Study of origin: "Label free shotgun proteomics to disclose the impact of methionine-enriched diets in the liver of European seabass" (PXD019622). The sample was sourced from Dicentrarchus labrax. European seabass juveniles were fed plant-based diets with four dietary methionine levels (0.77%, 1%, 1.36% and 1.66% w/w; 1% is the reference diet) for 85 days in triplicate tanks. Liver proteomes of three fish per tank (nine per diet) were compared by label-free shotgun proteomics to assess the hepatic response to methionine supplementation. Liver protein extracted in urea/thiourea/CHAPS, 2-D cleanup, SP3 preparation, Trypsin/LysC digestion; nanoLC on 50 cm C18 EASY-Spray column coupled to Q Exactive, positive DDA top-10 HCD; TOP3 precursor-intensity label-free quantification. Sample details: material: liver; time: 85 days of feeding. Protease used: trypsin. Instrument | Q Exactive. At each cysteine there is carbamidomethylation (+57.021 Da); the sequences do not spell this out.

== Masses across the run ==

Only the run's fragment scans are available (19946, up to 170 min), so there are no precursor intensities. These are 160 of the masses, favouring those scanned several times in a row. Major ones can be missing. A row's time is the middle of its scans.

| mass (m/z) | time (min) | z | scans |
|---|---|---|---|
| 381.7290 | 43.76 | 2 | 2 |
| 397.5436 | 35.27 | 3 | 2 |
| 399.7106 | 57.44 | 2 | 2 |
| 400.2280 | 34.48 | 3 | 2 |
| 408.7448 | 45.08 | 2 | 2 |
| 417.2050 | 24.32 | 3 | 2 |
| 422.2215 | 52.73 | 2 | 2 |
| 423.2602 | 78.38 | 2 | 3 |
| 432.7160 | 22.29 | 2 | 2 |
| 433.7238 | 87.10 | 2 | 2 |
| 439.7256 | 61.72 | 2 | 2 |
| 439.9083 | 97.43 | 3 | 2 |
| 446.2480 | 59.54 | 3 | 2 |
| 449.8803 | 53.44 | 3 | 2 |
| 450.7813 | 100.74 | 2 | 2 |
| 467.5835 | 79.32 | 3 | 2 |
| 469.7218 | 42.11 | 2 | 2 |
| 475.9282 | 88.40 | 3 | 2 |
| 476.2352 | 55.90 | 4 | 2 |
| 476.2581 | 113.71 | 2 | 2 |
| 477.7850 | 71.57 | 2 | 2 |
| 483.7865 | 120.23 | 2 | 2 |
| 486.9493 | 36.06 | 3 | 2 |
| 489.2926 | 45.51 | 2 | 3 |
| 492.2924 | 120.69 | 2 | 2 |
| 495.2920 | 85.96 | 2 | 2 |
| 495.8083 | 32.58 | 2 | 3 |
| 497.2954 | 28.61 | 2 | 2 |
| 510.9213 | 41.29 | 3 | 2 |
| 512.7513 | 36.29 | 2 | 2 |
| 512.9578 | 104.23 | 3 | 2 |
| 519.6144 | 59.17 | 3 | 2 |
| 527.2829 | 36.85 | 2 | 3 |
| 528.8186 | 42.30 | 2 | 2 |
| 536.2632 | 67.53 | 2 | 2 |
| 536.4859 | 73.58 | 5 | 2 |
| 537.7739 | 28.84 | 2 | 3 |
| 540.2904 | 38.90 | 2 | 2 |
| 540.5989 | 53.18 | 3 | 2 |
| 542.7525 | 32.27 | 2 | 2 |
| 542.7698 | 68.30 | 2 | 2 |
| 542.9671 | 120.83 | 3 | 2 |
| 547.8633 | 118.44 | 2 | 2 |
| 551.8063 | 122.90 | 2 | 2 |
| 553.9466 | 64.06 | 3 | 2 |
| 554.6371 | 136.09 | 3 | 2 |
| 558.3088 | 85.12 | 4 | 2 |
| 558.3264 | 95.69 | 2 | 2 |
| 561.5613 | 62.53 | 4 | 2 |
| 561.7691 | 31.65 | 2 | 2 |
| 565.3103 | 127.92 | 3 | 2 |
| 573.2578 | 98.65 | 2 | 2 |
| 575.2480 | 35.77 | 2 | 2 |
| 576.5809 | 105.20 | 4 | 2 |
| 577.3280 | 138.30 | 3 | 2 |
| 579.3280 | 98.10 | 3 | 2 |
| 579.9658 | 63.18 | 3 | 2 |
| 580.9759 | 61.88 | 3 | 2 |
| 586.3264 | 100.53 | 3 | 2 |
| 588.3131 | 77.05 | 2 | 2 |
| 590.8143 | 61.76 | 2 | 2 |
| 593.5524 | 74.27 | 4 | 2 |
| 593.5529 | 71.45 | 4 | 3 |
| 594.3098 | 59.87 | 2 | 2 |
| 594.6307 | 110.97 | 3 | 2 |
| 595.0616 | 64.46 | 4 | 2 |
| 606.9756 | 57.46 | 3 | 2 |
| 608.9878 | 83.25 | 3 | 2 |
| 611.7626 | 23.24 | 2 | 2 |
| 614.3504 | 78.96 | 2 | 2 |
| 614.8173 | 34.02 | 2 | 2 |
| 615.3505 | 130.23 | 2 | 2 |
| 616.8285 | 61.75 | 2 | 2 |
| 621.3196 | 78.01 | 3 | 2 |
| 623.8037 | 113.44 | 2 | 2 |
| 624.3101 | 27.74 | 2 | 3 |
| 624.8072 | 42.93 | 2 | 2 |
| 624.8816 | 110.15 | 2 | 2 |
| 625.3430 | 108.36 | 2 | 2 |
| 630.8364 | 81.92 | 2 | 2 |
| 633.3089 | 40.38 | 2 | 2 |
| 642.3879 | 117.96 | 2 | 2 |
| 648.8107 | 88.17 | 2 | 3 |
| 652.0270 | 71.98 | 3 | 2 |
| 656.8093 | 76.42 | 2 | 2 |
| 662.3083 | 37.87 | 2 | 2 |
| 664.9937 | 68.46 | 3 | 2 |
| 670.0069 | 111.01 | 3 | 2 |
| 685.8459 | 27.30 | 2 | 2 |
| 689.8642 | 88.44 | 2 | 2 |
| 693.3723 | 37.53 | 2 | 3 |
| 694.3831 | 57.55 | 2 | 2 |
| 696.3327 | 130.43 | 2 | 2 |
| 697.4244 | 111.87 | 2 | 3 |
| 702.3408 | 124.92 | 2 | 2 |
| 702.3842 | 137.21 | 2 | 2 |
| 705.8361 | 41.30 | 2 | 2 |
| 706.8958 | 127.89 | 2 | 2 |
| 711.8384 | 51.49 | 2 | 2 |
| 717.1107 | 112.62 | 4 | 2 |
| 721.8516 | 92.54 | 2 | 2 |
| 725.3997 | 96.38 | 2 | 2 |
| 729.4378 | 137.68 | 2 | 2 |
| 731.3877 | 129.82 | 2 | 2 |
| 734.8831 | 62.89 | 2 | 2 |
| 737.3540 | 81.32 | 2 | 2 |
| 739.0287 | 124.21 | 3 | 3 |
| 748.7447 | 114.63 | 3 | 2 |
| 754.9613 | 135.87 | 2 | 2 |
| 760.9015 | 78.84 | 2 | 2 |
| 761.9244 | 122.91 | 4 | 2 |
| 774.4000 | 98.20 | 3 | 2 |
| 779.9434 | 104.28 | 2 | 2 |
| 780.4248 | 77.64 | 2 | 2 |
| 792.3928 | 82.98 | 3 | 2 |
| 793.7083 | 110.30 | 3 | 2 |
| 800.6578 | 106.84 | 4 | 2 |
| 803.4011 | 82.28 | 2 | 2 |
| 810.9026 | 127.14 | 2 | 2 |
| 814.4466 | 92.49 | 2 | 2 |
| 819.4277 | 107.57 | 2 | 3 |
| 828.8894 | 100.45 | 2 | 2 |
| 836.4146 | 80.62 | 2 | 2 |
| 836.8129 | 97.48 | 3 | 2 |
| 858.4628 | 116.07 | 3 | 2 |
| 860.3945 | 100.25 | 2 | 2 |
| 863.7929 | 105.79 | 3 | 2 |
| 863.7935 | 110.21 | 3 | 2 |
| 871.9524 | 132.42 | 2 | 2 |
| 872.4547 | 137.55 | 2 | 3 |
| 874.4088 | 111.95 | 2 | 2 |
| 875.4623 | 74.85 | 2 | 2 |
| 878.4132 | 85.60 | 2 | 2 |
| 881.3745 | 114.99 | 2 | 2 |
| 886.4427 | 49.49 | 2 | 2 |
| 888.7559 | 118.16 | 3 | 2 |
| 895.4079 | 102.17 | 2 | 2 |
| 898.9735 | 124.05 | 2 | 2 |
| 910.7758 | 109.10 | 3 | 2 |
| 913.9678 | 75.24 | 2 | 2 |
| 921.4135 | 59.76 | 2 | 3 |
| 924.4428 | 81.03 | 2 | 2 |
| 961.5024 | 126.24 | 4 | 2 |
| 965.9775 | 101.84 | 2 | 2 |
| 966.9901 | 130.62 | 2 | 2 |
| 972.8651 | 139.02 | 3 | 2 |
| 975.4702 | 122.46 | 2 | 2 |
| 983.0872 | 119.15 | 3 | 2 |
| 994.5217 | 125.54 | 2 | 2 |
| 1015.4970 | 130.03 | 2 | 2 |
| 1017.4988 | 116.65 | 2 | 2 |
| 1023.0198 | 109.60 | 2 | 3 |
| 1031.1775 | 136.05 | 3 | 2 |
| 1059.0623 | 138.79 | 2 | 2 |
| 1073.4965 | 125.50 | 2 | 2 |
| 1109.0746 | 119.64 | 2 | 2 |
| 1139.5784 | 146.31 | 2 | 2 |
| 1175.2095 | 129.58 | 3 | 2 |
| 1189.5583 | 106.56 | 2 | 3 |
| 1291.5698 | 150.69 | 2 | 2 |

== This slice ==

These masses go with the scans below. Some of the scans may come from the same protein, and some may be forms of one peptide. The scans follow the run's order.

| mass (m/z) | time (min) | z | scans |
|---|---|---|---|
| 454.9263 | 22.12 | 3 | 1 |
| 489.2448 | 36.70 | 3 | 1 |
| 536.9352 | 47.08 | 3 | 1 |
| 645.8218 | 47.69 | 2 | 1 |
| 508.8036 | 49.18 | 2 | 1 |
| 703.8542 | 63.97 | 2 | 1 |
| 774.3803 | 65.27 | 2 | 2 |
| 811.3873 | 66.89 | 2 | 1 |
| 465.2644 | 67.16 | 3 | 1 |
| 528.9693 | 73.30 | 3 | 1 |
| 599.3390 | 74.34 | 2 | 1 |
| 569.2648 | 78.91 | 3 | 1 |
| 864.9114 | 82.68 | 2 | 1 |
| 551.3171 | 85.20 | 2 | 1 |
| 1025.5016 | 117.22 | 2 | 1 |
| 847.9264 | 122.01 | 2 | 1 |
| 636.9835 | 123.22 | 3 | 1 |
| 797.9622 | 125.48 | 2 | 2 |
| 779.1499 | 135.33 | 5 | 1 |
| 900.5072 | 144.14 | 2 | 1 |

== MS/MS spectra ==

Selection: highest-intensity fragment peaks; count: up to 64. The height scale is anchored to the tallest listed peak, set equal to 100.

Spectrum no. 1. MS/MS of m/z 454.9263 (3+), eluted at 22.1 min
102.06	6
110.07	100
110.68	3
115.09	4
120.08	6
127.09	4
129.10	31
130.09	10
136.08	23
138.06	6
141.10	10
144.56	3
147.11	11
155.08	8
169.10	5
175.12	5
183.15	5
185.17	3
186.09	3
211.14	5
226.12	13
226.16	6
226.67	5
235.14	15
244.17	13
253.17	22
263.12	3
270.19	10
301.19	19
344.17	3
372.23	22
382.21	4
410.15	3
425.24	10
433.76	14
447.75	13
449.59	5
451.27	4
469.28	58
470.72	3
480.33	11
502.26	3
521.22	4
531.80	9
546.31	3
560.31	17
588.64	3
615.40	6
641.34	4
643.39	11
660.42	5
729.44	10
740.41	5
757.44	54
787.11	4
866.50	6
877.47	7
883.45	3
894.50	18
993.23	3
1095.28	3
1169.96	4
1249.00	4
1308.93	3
Best match: LRPLYNHPAGPK (prob. 0.99)
Protein: Mitochondrial pyruvate carrier (A0A8C4F692)
Peaks accounted for: imm H at 110.07, b2-17^2+ at 127.09, y1-18 at 129.10, y1-17 at 130.09, imm Y at 136.08, internal PA-28 at 141.10, y1 at 147.11, internal GP at 155.08, internal PA at 169.10, b3-18^2+ at 175.12, internal PL-28 at 183.15, internal PL at 211.14, internal PAG at 226.12, y2-18 at 226.16, y5^2+ at 235.14, y2 at 244.17, b2-17 at 253.17, b2 at 270.19, y3 at 301.19, y4 at 372.23, b7^2+ at 447.75, y5 at 469.28, b4 at 480.33, b9^2+ at 531.80, b10^2+ at 560.31, a5 at 615.40, b5 at 643.39, a6 at 729.44, b6-17 at 740.41, b6 at 757.44, a7 at 866.50, b7-17 at 877.47, y8 at 883.45, b7 at 894.50

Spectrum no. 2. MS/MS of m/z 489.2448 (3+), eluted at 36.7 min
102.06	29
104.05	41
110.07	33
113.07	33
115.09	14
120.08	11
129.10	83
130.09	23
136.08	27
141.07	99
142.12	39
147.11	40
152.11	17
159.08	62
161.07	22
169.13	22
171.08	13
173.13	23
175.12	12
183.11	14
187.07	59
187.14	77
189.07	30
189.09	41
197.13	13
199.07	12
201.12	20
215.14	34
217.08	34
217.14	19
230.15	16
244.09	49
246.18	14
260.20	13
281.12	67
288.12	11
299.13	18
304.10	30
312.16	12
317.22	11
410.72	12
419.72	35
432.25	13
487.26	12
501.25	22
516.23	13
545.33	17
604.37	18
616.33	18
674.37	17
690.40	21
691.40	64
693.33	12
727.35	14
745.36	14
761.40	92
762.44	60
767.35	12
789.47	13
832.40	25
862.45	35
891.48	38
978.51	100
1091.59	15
Best match: ADGMISEASDTKLK (prob. 0.99)
Protein: ATP synthase subunit alpha (LOC127376068, A0A8C4HGE2)
Peaks accounted for: imm E at 102.06, imm M at 104.05, y1-18 at 129.10, y1-17 at 130.09, y1 at 147.11, a2 at 159.08, b2 at 187.07, b3 at 244.09, y2 at 260.20, internal SEA at 288.12, internal DGM at 304.10, y5 at 604.37, y6-17 at 674.37, y6 at 691.40, y7 at 762.44, y8 at 891.48, y9 at 978.51, y10 at 1091.59

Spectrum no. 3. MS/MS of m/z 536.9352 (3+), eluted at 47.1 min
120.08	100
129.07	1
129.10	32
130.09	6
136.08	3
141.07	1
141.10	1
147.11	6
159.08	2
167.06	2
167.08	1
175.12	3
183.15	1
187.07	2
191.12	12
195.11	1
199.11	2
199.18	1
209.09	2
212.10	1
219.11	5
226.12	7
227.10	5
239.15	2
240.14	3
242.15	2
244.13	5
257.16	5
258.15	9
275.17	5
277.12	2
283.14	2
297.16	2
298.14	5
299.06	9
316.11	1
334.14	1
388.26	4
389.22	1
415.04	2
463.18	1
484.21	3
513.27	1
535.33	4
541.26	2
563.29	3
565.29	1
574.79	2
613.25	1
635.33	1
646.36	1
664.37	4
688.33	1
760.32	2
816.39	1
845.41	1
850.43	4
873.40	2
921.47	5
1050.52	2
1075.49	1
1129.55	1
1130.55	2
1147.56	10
Best match: FADKPEAGEEFIQK (prob. 0.99)
Protein: Hydroxyacyl-coenzyme A dehydrogenase, mitochondrial (hadh, A0A8C4ENF5)
Peaks accounted for: imm F at 120.08, internal AG at 129.07, y1-18 at 129.10, y1-17 at 130.09, y1 at 147.11, internal AD-28 at 159.08, internal AD at 187.07, a2 at 191.12, internal PE-28 at 199.11, internal PE-18 at 209.09, b2 at 219.11, internal PE at 227.10, internal IQ at 242.15, internal DK at 244.13, y2-18 at 257.16, y2-17 at 258.15, y2 at 275.17, internal EF at 277.12, internal PEA at 298.14, internal GEE at 316.11, b3 at 334.14, y3 at 388.26, internal FIQ at 389.22, internal GEEF at 463.18, internal PEAGE at 484.21, y4 at 535.33, internal PEAGEE at 613.25, y5-18 at 646.36, y5 at 664.37, b6 at 688.33, b8 at 816.39, y7 at 850.43, y8 at 921.47, y9 at 1050.52, y10-18 at 1129.55, y10-18 iso1 at 1130.55, y10 at 1147.56

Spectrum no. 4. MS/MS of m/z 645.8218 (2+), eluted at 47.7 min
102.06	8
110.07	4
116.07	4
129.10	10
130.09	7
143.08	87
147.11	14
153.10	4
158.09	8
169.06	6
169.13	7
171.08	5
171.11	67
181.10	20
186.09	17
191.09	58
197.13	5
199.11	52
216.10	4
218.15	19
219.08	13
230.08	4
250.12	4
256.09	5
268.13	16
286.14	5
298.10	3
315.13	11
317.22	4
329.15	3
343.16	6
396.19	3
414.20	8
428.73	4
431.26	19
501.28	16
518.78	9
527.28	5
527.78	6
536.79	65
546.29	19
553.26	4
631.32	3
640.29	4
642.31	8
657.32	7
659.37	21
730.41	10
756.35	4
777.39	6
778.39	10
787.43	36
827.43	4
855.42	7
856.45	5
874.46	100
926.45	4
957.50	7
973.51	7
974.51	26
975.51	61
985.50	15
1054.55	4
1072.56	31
Best match: not identified

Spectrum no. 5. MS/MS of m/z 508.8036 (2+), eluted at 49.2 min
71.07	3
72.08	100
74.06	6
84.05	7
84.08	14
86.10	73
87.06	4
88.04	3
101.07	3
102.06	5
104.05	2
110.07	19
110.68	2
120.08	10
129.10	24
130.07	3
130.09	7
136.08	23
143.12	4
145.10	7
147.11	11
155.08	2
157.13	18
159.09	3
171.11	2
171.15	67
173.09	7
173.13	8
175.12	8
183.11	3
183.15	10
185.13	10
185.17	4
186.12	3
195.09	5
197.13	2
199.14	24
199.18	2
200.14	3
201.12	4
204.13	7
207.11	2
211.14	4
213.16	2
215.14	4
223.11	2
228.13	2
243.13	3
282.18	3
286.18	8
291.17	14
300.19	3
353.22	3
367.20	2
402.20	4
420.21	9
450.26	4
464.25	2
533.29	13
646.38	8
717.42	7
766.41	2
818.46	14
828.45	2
Best match: VVTAILESGK (prob. 0.99)
Protein: LanC-like protein 2 (lancl2, A0A8P4G4L8)
Peaks accounted for: imm V at 72.08, imm T at 74.06, imm E-18 at 84.05, imm K-17 at 84.08, imm L/I at 86.10, imm E at 102.06, y1-18 at 129.10, y1-17 at 130.09, internal TA-28 at 145.10, y1 at 147.11, internal TA-18 at 155.08, internal AI-28 at 157.13, a2 at 171.15, internal TA at 173.09, internal VT-28 at 173.13, internal VT-18 at 183.11, internal AI at 185.13, y2-18 at 186.12, b2 at 199.14, internal VT at 201.12, y2 at 204.13, internal LE-28 at 215.14, internal LE at 243.13, b3-18 at 282.18, internal TAI at 286.18, y3 at 291.17, b3 at 300.19, b4-18 at 353.22, y4-18 at 402.20, y4 at 420.21, y9-18^2+ at 450.26, y5 at 533.29, y6 at 646.38, y7 at 717.42, y8 at 818.46

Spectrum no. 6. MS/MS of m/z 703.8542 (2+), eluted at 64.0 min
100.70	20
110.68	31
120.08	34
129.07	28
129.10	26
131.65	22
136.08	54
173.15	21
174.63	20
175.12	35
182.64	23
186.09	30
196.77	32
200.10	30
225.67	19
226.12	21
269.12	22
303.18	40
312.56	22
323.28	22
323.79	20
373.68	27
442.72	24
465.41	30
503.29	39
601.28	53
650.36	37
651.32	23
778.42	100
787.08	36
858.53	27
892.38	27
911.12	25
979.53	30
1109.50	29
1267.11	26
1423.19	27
Best match: GAANDSIQFTVAGR (prob. 0.99)
Protein: Supervillin d (svild, A0A8C4H1Z4)
Peaks accounted for: imm F at 120.08, b2 at 129.07, y1 at 175.12, b3 at 200.10, y3 at 303.18, y5 at 503.29, y6 at 650.36, y7 at 778.42

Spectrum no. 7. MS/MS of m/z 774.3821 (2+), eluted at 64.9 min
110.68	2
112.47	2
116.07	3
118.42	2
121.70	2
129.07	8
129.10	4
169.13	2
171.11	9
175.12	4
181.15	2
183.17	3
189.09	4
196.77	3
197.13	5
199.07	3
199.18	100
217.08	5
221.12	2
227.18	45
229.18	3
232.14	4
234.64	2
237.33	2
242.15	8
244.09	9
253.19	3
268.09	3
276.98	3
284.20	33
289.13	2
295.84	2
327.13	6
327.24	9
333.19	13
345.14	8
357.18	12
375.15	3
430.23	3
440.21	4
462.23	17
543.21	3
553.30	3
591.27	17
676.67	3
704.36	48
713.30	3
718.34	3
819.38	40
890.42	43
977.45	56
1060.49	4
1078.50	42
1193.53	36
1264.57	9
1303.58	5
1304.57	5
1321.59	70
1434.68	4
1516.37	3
Best match: ILGADTSADLEETGR (prob. 0.99)
Protein: ATP synthase subunit alpha (LOC127376068, A0A8C4HGE2)
Peaks accounted for: internal GA at 129.07, internal LG at 171.11, y1 at 175.12, internal TS at 189.09, internal DT-18 at 199.07, a2 at 199.18, internal DT at 217.08, b2 at 227.18, y2 at 232.14, internal LGA at 242.15, internal GAD at 244.09, b3 at 284.20, y3 at 333.19, internal GADT at 345.14, internal LGAD at 357.18, internal ADTS at 375.15, y4 at 462.23, b6-18 at 553.30, y5 at 591.27, y6 at 704.36, y7 at 819.38, y8 at 890.42, y9 at 977.45, y10-18 at 1060.49, y10 at 1078.50, y11 at 1193.53, y12 at 1264.57, y13-18 at 1303.58, y13-18 iso1 at 1304.57, y13 at 1321.59, y14 at 1434.68

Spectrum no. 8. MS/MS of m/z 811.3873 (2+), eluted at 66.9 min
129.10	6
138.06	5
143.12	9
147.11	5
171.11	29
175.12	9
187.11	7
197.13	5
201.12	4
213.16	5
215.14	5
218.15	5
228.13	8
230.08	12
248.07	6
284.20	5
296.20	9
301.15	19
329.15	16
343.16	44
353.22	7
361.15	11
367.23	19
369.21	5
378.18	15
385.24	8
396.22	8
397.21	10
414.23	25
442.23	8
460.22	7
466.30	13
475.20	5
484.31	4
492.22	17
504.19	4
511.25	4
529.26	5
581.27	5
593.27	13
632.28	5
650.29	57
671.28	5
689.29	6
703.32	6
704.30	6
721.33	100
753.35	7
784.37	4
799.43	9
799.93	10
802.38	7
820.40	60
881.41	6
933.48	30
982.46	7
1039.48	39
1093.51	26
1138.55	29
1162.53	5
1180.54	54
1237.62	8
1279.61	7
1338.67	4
Best match: LGGDVSCLVAGTNCAK (prob. 0.99)
Protein: Electron transfer flavoprotein subunit alpha (etfa, A0A8C4FC33)
Peaks accounted for: y1-18 at 129.10, a2 at 143.12, y1 at 147.11, b2 at 171.11, internal VS at 187.11, y2-17 at 201.12, internal LV at 213.16, y2 at 218.15, b3 at 228.13, internal GGD at 230.08, internal SC at 248.07, internal GGDV at 329.15, b4 at 343.16, y3-17 at 361.15, y3 at 378.18, a5 at 414.23, b5 at 442.23, internal VSCL at 460.22, y4-17 at 475.20, y4 at 492.22, b6-18 at 511.25, b6 at 529.26, y5 at 593.27, y6-18 at 632.28, y6 at 650.29, b7-18 at 671.28, b7 at 689.29, y7-18 at 703.32, y7-17 at 704.30, y7 at 721.33, b8-18 at 784.37, b8 at 802.38, y8 at 820.40, y9 at 933.48, y10 at 1093.51, y11-18 at 1162.53, y11 at 1180.54, y12 at 1279.61
Probably mixed in: AVLTVVGTQTAYQDR [z=2] - y1 at 175.12, b3 at 284.20, b4 at 385.24, b5 at 484.31, y4 at 581.27, y6 at 753.35, y7 at 881.41, y8 at 982.46, y9 at 1039.48, y10 at 1138.55, y11 at 1237.62, y12 at 1338.67

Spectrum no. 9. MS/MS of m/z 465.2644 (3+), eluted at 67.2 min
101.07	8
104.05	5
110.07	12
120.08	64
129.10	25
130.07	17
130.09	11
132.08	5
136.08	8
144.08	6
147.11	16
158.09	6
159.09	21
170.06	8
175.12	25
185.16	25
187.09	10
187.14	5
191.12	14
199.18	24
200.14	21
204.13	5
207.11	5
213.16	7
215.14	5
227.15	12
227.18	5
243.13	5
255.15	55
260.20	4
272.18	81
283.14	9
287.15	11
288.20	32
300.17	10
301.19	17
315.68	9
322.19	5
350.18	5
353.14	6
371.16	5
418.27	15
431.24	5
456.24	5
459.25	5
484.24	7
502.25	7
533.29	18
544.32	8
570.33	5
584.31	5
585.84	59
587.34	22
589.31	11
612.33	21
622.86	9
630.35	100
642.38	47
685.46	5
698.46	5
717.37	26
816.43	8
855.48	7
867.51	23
Best match: ILDKIEHMLPGK (prob. 0.90)
Protein: Mitochondrial pyruvate carrier (A0A8C4F692)
Peaks accounted for: imm M at 104.05, imm H at 110.07, y1-18 at 129.10, y1-17 at 130.09, y1 at 147.11, a2 at 199.18, y2 at 204.13, b2 at 227.18, y3 at 301.19, y10^2+ at 584.31

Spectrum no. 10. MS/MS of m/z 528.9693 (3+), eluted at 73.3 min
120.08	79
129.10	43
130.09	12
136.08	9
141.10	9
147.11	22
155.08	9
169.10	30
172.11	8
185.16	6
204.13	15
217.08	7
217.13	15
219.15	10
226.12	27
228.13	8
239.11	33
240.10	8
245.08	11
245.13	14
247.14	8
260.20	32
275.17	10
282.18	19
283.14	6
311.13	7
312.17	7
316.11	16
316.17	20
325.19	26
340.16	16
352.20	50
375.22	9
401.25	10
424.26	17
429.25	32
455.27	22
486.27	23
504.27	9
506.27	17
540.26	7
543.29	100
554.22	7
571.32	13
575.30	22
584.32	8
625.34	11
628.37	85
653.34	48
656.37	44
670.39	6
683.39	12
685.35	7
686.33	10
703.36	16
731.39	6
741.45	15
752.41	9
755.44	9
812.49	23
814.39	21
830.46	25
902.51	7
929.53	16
Best match: no confident match

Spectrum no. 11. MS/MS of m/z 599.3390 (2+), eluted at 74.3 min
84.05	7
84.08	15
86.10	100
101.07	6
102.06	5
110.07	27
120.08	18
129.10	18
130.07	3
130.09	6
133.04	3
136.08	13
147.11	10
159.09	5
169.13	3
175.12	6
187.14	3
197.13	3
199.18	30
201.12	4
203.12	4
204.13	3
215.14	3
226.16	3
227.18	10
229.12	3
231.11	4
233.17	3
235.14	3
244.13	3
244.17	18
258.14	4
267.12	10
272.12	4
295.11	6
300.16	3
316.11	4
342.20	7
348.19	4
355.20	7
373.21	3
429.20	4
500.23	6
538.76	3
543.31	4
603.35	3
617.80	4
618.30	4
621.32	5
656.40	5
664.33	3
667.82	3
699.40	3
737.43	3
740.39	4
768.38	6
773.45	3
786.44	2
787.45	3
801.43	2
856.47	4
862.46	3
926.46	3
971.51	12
Best match: ILDAELAVEPK (prob. 0.99)
Protein: Retinoic acid receptor RXR (rxrgb, A0A8C4GFT1)
Peaks accounted for: imm E-18 at 84.05, imm K-17 at 84.08, imm L/I at 86.10, imm E at 102.06, y1-18 at 129.10, y1-17 at 130.09, y1 at 147.11, a2 at 199.18, internal LD-28 at 201.12, y2-18 at 226.16, b2 at 227.18, internal LD at 229.12, y2 at 244.17, internal LDA at 300.16, internal DAE at 316.11, b3 at 342.20, y3-18 at 355.20, y3 at 373.21, internal LDAE at 429.20, y5 at 543.31, y6 at 656.40, y8 at 856.47, y9 at 971.51

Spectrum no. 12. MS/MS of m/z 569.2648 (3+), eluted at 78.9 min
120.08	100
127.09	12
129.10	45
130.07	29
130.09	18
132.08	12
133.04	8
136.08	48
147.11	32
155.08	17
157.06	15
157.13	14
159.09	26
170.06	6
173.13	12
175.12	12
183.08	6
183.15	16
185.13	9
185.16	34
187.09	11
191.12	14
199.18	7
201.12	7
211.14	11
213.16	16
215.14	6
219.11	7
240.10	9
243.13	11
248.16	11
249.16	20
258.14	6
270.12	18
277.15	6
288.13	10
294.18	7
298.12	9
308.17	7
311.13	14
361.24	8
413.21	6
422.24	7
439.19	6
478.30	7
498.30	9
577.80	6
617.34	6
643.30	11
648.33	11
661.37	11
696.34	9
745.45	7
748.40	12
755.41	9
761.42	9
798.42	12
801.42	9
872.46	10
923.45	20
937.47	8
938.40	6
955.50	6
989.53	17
Best match: EWGPSCPHSFVGAFK (prob. 0.90)
Protein: Chromosome 1 open reading frame 50 (cunh1orf50, E6ZGA2)
Peaks accounted for: imm F at 120.08, y1-18 at 129.10, y1-17 at 130.09, imm C(cam) at 133.04, y1 at 147.11, imm W at 159.09, y2-17 at 277.15, a2 at 288.13, y2 at 294.18, b2-18 at 298.12, y4 at 422.24, y7 at 755.41

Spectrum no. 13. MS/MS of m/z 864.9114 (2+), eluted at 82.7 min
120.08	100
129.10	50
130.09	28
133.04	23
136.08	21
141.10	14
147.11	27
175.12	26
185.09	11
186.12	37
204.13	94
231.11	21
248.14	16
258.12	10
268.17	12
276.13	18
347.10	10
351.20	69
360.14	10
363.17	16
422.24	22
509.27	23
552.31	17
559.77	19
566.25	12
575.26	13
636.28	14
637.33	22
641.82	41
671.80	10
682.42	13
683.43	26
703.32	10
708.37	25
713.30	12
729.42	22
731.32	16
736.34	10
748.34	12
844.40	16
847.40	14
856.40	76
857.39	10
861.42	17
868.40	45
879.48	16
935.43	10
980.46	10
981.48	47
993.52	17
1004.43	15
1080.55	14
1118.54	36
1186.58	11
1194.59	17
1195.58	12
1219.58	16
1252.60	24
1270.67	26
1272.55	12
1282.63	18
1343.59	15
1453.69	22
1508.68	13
Best match: QFSFTHICAGASAFGK (prob. 0.99)
Protein: Electron transfer flavoprotein subunit alpha (etfa, A0A8C4FC33)
Peaks accounted for: imm F at 120.08, y1-18 at 129.10, y1-17 at 130.09, imm C(cam) at 133.04, y1 at 147.11, y2-18 at 186.12, y2 at 204.13, a2 at 248.14, b2-18 at 258.12, b2 at 276.13, y3 at 351.20, internal CAGA at 360.14, b3 at 363.17, y4 at 422.24, y5 at 509.27, y11^2+ at 559.77, b10-18^2+ at 566.25, b10^2+ at 575.26, y7 at 637.33, y8 at 708.37, b6-17 at 731.32, b6 at 748.34, b7-17 at 844.40, precursor-17^2+ at 856.40, b7 at 861.42, y9 at 868.40, y10 at 981.48, b8-17 at 1004.43, y11 at 1118.54, y12 at 1219.58, y14 at 1453.69

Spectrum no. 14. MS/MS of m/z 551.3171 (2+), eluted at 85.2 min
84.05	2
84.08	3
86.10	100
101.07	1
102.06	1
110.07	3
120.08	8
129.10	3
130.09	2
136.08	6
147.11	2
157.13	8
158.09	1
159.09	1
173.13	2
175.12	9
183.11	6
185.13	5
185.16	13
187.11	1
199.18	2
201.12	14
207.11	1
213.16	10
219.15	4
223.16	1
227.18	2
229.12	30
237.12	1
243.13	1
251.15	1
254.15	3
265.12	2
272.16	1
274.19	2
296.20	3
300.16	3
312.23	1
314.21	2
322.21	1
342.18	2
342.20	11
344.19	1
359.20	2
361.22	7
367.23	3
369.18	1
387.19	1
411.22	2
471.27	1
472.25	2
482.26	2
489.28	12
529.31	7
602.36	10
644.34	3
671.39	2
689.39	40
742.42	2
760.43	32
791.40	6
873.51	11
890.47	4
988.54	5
Best match: LDLASLQSVR (prob. 0.99)
Protein: Uncharacterized protein (LOC127352819, A0A8C4EWM1)
Peaks accounted for: imm Q-17 at 84.05, imm L/I at 86.10, imm Q at 101.07, internal LA-28 at 157.13, y1-17 at 158.09, y1 at 175.12, internal LA at 185.13, internal SV at 187.11, a2 at 201.12, b2 at 229.12, internal LAS-18 at 254.15, internal LAS at 272.16, y2 at 274.19, internal DLA at 300.16, a3 at 314.21, b3 at 342.20, y3-17 at 344.19, y3 at 361.22, internal DLAS at 387.19, y4-18 at 471.27, y4-17 at 472.25, b5-18 at 482.26, y4 at 489.28, y5 at 602.36, y6-18 at 671.39, y6 at 689.39, y7-18 at 742.42, y7 at 760.43, y8 at 873.51, y9 at 988.54

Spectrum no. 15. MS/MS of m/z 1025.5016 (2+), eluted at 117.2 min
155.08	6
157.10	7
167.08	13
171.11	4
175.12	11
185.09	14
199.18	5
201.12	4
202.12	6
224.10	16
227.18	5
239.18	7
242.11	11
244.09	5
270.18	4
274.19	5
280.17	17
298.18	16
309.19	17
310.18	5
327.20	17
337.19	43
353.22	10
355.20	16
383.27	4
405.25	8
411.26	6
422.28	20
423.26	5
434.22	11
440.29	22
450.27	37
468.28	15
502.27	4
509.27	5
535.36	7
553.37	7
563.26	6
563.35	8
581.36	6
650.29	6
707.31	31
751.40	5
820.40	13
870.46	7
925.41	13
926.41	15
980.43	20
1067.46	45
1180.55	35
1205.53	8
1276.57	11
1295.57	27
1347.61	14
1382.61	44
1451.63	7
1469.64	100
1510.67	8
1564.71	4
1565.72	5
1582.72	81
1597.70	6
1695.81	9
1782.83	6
Best match: IGPSILSSDLSCLGSECVR (prob. 0.99)
Protein: Ribulose-phosphate 3-epimerase (rpe, A0A8C4P0E6)
Peaks accounted for: internal GP at 155.08, internal PS-28 at 157.10, internal PS-18 at 167.08, b2 at 171.11, y1 at 175.12, internal PS at 185.09, internal IL-28 at 199.18, internal SI at 201.12, internal GPS-18 at 224.10, internal IL at 227.18, internal GPS at 242.11, y2 at 274.19, internal PSI-18 at 280.17, internal PSI at 298.18, a4 at 327.20, b4-18 at 337.19, b4 at 355.20, internal PSIL at 411.26, y3 at 434.22, a5 at 440.29, b5-18 at 450.27, b5 at 468.28, a6 at 553.37, y4 at 563.26, b6-18 at 563.35, b6 at 581.36, y5 at 650.29, y6 at 707.31, y7 at 820.40, b9 at 870.46, y8 at 980.43, y9 at 1067.46, y10 at 1180.55, y11 at 1295.57, y12 at 1382.61, y13-18 at 1451.63, y13 at 1469.64, y14-18 at 1564.71, y14-18 iso1 at 1565.72, y14 at 1582.72, y15 at 1695.81, y16 at 1782.83

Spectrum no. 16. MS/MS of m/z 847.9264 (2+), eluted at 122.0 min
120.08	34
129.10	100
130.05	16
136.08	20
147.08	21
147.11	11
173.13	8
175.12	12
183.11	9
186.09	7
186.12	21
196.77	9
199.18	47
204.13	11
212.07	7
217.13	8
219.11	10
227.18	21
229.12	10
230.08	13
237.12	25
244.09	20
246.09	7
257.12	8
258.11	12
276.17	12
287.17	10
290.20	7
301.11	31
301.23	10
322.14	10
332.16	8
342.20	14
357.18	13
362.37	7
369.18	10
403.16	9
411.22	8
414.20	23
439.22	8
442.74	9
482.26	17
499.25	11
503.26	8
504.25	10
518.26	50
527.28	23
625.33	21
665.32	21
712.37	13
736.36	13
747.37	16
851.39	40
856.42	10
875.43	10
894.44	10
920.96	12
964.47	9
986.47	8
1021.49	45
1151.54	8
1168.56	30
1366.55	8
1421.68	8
Best match: LLDNAFGLDAFKDQQ (prob. 0.99)
Protein: 2-oxoglutarate dehydrogenase complex component E1 (ogdha, A0A8C4HLG5)
Peaks accounted for: imm F at 120.08, y1-17 at 130.05, y1 at 147.08, a2 at 199.18, b2 at 227.18, y2-18 at 257.12, y2-17 at 258.11, internal DNA at 301.11, b3 at 342.20, internal GLDA at 357.18, internal LDNA at 414.20, b4-17 at 439.22, y4 at 518.26, b5 at 527.28, y5 at 665.32, y6 at 736.36, y7 at 851.39, y8 at 964.47, y9 at 1021.49, y10-17 at 1151.54, y10 at 1168.56

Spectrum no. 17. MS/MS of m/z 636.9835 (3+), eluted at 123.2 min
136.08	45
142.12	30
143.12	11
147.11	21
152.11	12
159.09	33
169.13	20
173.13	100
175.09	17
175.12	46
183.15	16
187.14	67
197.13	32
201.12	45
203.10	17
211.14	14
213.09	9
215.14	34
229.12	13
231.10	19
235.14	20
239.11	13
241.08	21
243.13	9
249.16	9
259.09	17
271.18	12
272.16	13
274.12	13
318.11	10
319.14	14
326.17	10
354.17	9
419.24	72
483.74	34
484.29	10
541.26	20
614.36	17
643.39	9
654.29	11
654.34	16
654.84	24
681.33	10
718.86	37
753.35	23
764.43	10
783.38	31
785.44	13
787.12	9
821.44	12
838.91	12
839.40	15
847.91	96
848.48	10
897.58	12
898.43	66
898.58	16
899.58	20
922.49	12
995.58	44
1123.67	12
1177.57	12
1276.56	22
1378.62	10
Best match: LTEEELLDREFDMLR (prob. 0.99)
Protein: non-specific serine/threonine protein kinase (bmp2k, A0A8P4JXK1)
Peaks accounted for: y1 at 175.12, a2 at 187.14, b2-18 at 197.13, internal LD-28 at 201.12, internal TE-28 at 203.10, internal TE-18 at 213.09, b2 at 215.14, internal LD at 229.12, internal TE at 231.10, internal EE-18 at 241.08, internal EL at 243.13, internal EE at 259.09, y2-17 at 271.18, b3-18 at 326.17, y3 at 419.24, y7^2+ at 483.74, y8^2+ at 541.26, y10^2+ at 654.34, y10^2+ iso1 at 654.84, y5 at 681.33, y11^2+ at 718.86, y12^2+ at 783.38, y13-18^2+ at 838.91, y13-18^2+ iso1 at 839.40, y13^2+ at 847.91, y14^2+ at 898.43, y9-17 at 1177.57

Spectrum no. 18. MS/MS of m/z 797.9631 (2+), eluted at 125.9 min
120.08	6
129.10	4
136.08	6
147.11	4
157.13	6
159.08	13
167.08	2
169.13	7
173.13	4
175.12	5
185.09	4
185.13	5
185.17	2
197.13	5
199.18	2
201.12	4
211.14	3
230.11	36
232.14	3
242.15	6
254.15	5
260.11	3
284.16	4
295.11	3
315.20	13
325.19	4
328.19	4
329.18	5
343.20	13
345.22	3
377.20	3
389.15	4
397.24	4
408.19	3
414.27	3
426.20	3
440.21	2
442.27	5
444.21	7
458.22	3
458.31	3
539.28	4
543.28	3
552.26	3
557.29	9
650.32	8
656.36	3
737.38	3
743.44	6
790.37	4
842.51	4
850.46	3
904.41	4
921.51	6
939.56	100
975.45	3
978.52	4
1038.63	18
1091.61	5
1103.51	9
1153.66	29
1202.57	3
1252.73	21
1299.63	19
Best match: TGAIVDVPVGVELLGR (prob. 0.99)
Protein: ATP synthase subunit alpha (LOC127376068, A0A8C4HGE2)
Peaks accounted for: b2 at 159.08, internal VP-28 at 169.13, y1 at 175.12, internal VP at 197.13, b3 at 230.11, y2 at 232.14, internal GAI at 242.15, internal PVG at 254.15, a4 at 315.20, b4-18 at 325.19, internal IVD at 328.19, b4 at 343.20, y3 at 345.22, a5 at 414.27, b5 at 442.27, y4 at 458.31, b6-18 at 539.28, b6 at 557.29, b7 at 656.36, y7 at 743.44, y8 at 842.51, y9 at 939.56, y10 at 1038.63, y11 at 1153.66, y12 at 1252.73
Probably mixed in: LAM[Oxidation]QEFMILPVGAANFHEAMR [z=3] - b2 at 185.13, y3 at 377.20, y6 at 790.37, y7 at 904.41, y8 at 975.45, y10 at 1103.51, y11 at 1202.57, y12 at 1299.63

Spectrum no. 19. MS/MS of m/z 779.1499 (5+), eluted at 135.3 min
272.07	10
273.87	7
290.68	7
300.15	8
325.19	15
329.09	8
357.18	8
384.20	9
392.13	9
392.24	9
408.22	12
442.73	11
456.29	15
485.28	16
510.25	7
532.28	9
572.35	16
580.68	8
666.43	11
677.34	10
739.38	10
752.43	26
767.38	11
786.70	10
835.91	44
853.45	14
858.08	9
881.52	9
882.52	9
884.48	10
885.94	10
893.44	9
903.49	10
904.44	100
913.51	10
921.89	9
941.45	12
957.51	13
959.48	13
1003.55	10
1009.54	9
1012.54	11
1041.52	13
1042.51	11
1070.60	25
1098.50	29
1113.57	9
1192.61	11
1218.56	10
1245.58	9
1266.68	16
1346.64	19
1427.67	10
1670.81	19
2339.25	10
Best match: MMECGADYLHLDVMDGHFVPNITFGHPMVECLR (prob. 0.60)
Protein: Ribulose-phosphate 3-epimerase (rpe, A0A8C4P0E6), if the peptide is right
Peaks accounted for: internal PNI at 325.19, internal HFV at 384.20, b3 at 392.13, y14^2+ at 835.91, y7 at 904.44, y9 at 1098.50, y10 at 1245.58, y11 at 1346.64, y14 at 1670.81

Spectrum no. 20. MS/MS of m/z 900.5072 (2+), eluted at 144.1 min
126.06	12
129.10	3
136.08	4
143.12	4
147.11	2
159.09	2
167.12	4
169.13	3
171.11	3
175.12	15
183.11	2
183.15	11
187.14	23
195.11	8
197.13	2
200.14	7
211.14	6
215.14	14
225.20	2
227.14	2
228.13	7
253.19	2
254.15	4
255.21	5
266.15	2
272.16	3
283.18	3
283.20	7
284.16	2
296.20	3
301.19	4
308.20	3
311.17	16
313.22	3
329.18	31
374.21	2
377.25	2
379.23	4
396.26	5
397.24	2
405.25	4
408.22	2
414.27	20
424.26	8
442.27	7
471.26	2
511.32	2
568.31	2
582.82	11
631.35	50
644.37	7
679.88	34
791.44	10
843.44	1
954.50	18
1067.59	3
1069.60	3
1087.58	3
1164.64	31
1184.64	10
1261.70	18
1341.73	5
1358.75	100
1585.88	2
Best match: TLGGIPPPIYFGALIDR (prob. 0.99)
Protein: Solute carrier organic anion transporter family member (LOC127358620, A0A8C4DNH0)
Peaks accounted for: imm Y at 136.08, internal LG-28 at 143.12, internal PP-28 at 167.12, internal LG at 171.11, y1 at 175.12, internal IP-28 at 183.15, a2 at 187.14, internal PP at 195.11, b2-18 at 197.13, internal IP at 211.14, b2 at 215.14, internal LGG at 228.13, b3-18 at 254.15, b3 at 272.16, a4 at 301.19, internal IPP at 308.20, b4-18 at 311.17, b4 at 329.18, internal PIY at 374.21, internal IPPP at 405.25, a5 at 414.27, b5-18 at 424.26, b5 at 442.27, internal PPIY at 471.26, internal PPPIY at 568.31, y10^2+ at 582.82, y11^2+ at 631.35, y6 at 644.37, y12^2+ at 679.88, y7 at 791.44, y8 at 954.50, y9 at 1067.59, y10 at 1164.64, y11 at 1261.70, y12-17 at 1341.73, y12 at 1358.75, y15 at 1585.88

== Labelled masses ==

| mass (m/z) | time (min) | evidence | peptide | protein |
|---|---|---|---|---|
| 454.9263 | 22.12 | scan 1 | LRPLYNHPAGPK | Mitochondrial pyruvate carrier (A0A8C4F692) |
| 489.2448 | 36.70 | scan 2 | ADGMISEASDTKLK | ATP synthase subunit alpha (A0A8C4HGE2) |
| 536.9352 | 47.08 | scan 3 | FADKPEAGEEFIQK | hadh |
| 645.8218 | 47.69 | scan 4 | no label | - |
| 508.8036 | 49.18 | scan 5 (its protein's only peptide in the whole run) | VVTAILESGK | lancl2 (rests on one peptide) |
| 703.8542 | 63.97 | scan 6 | GAANDSIQFTVAGR | svild |
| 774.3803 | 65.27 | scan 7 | ILGADTSADLEETGR | ATP synthase subunit alpha (A0A8C4HGE2) |
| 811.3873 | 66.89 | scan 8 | LGGDVSCLVAGTNCAK | etfa |
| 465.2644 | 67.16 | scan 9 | ILDKIEHMLPGK | Mitochondrial pyruvate carrier (A0A8C4F692) |
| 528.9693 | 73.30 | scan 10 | no label | - |
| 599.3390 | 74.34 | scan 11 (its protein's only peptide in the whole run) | ILDAELAVEPK | rxrgb (rests on one peptide) |
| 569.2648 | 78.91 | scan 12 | EWGPSCPHSFVGAFK | cunh1orf50 |
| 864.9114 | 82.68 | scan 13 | QFSFTHICAGASAFGK | etfa |
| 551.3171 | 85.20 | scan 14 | LDLASLQSVR | Uncharacterized protein (A0A8C4EWM1) |
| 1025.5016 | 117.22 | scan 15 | IGPSILSSDLSCLGSECVR | rpe |
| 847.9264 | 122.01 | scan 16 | LLDNAFGLDAFKDQQ | ogdha |
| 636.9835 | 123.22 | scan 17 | LTEEELLDREFDMLR | bmp2k |
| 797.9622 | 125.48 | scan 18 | TGAIVDVPVGVELLGR | ATP synthase subunit alpha (A0A8C4HGE2) |
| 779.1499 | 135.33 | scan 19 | MMECGADYLHLDVMDGHFVPNITFGHPMVECLR (uncertain) | rpe, if the peptide is right |
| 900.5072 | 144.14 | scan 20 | TLGGIPPPIYFGALIDR | Solute carrier organic anion transporter family member (A0A8C4DNH0) |

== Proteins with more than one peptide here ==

- Scans 1 and 9: 2 peptides of Mitochondrial pyruvate carrier (A0A8C4F692). These scans cover residues 11-34 of its 132 residues.
- Scans 2, 7 and 18: 3 peptides of ATP synthase subunit alpha (LOC127376068, A0A8C4HGE2). These scans cover residues 82-96, 157-172 and 551-564 of its 575 residues.
- Scans 8 and 13: 2 peptides of Electron transfer flavoprotein subunit alpha (etfa, A0A8C4FC33). These scans cover residues 48-63 and 103-118 of its 332 residues.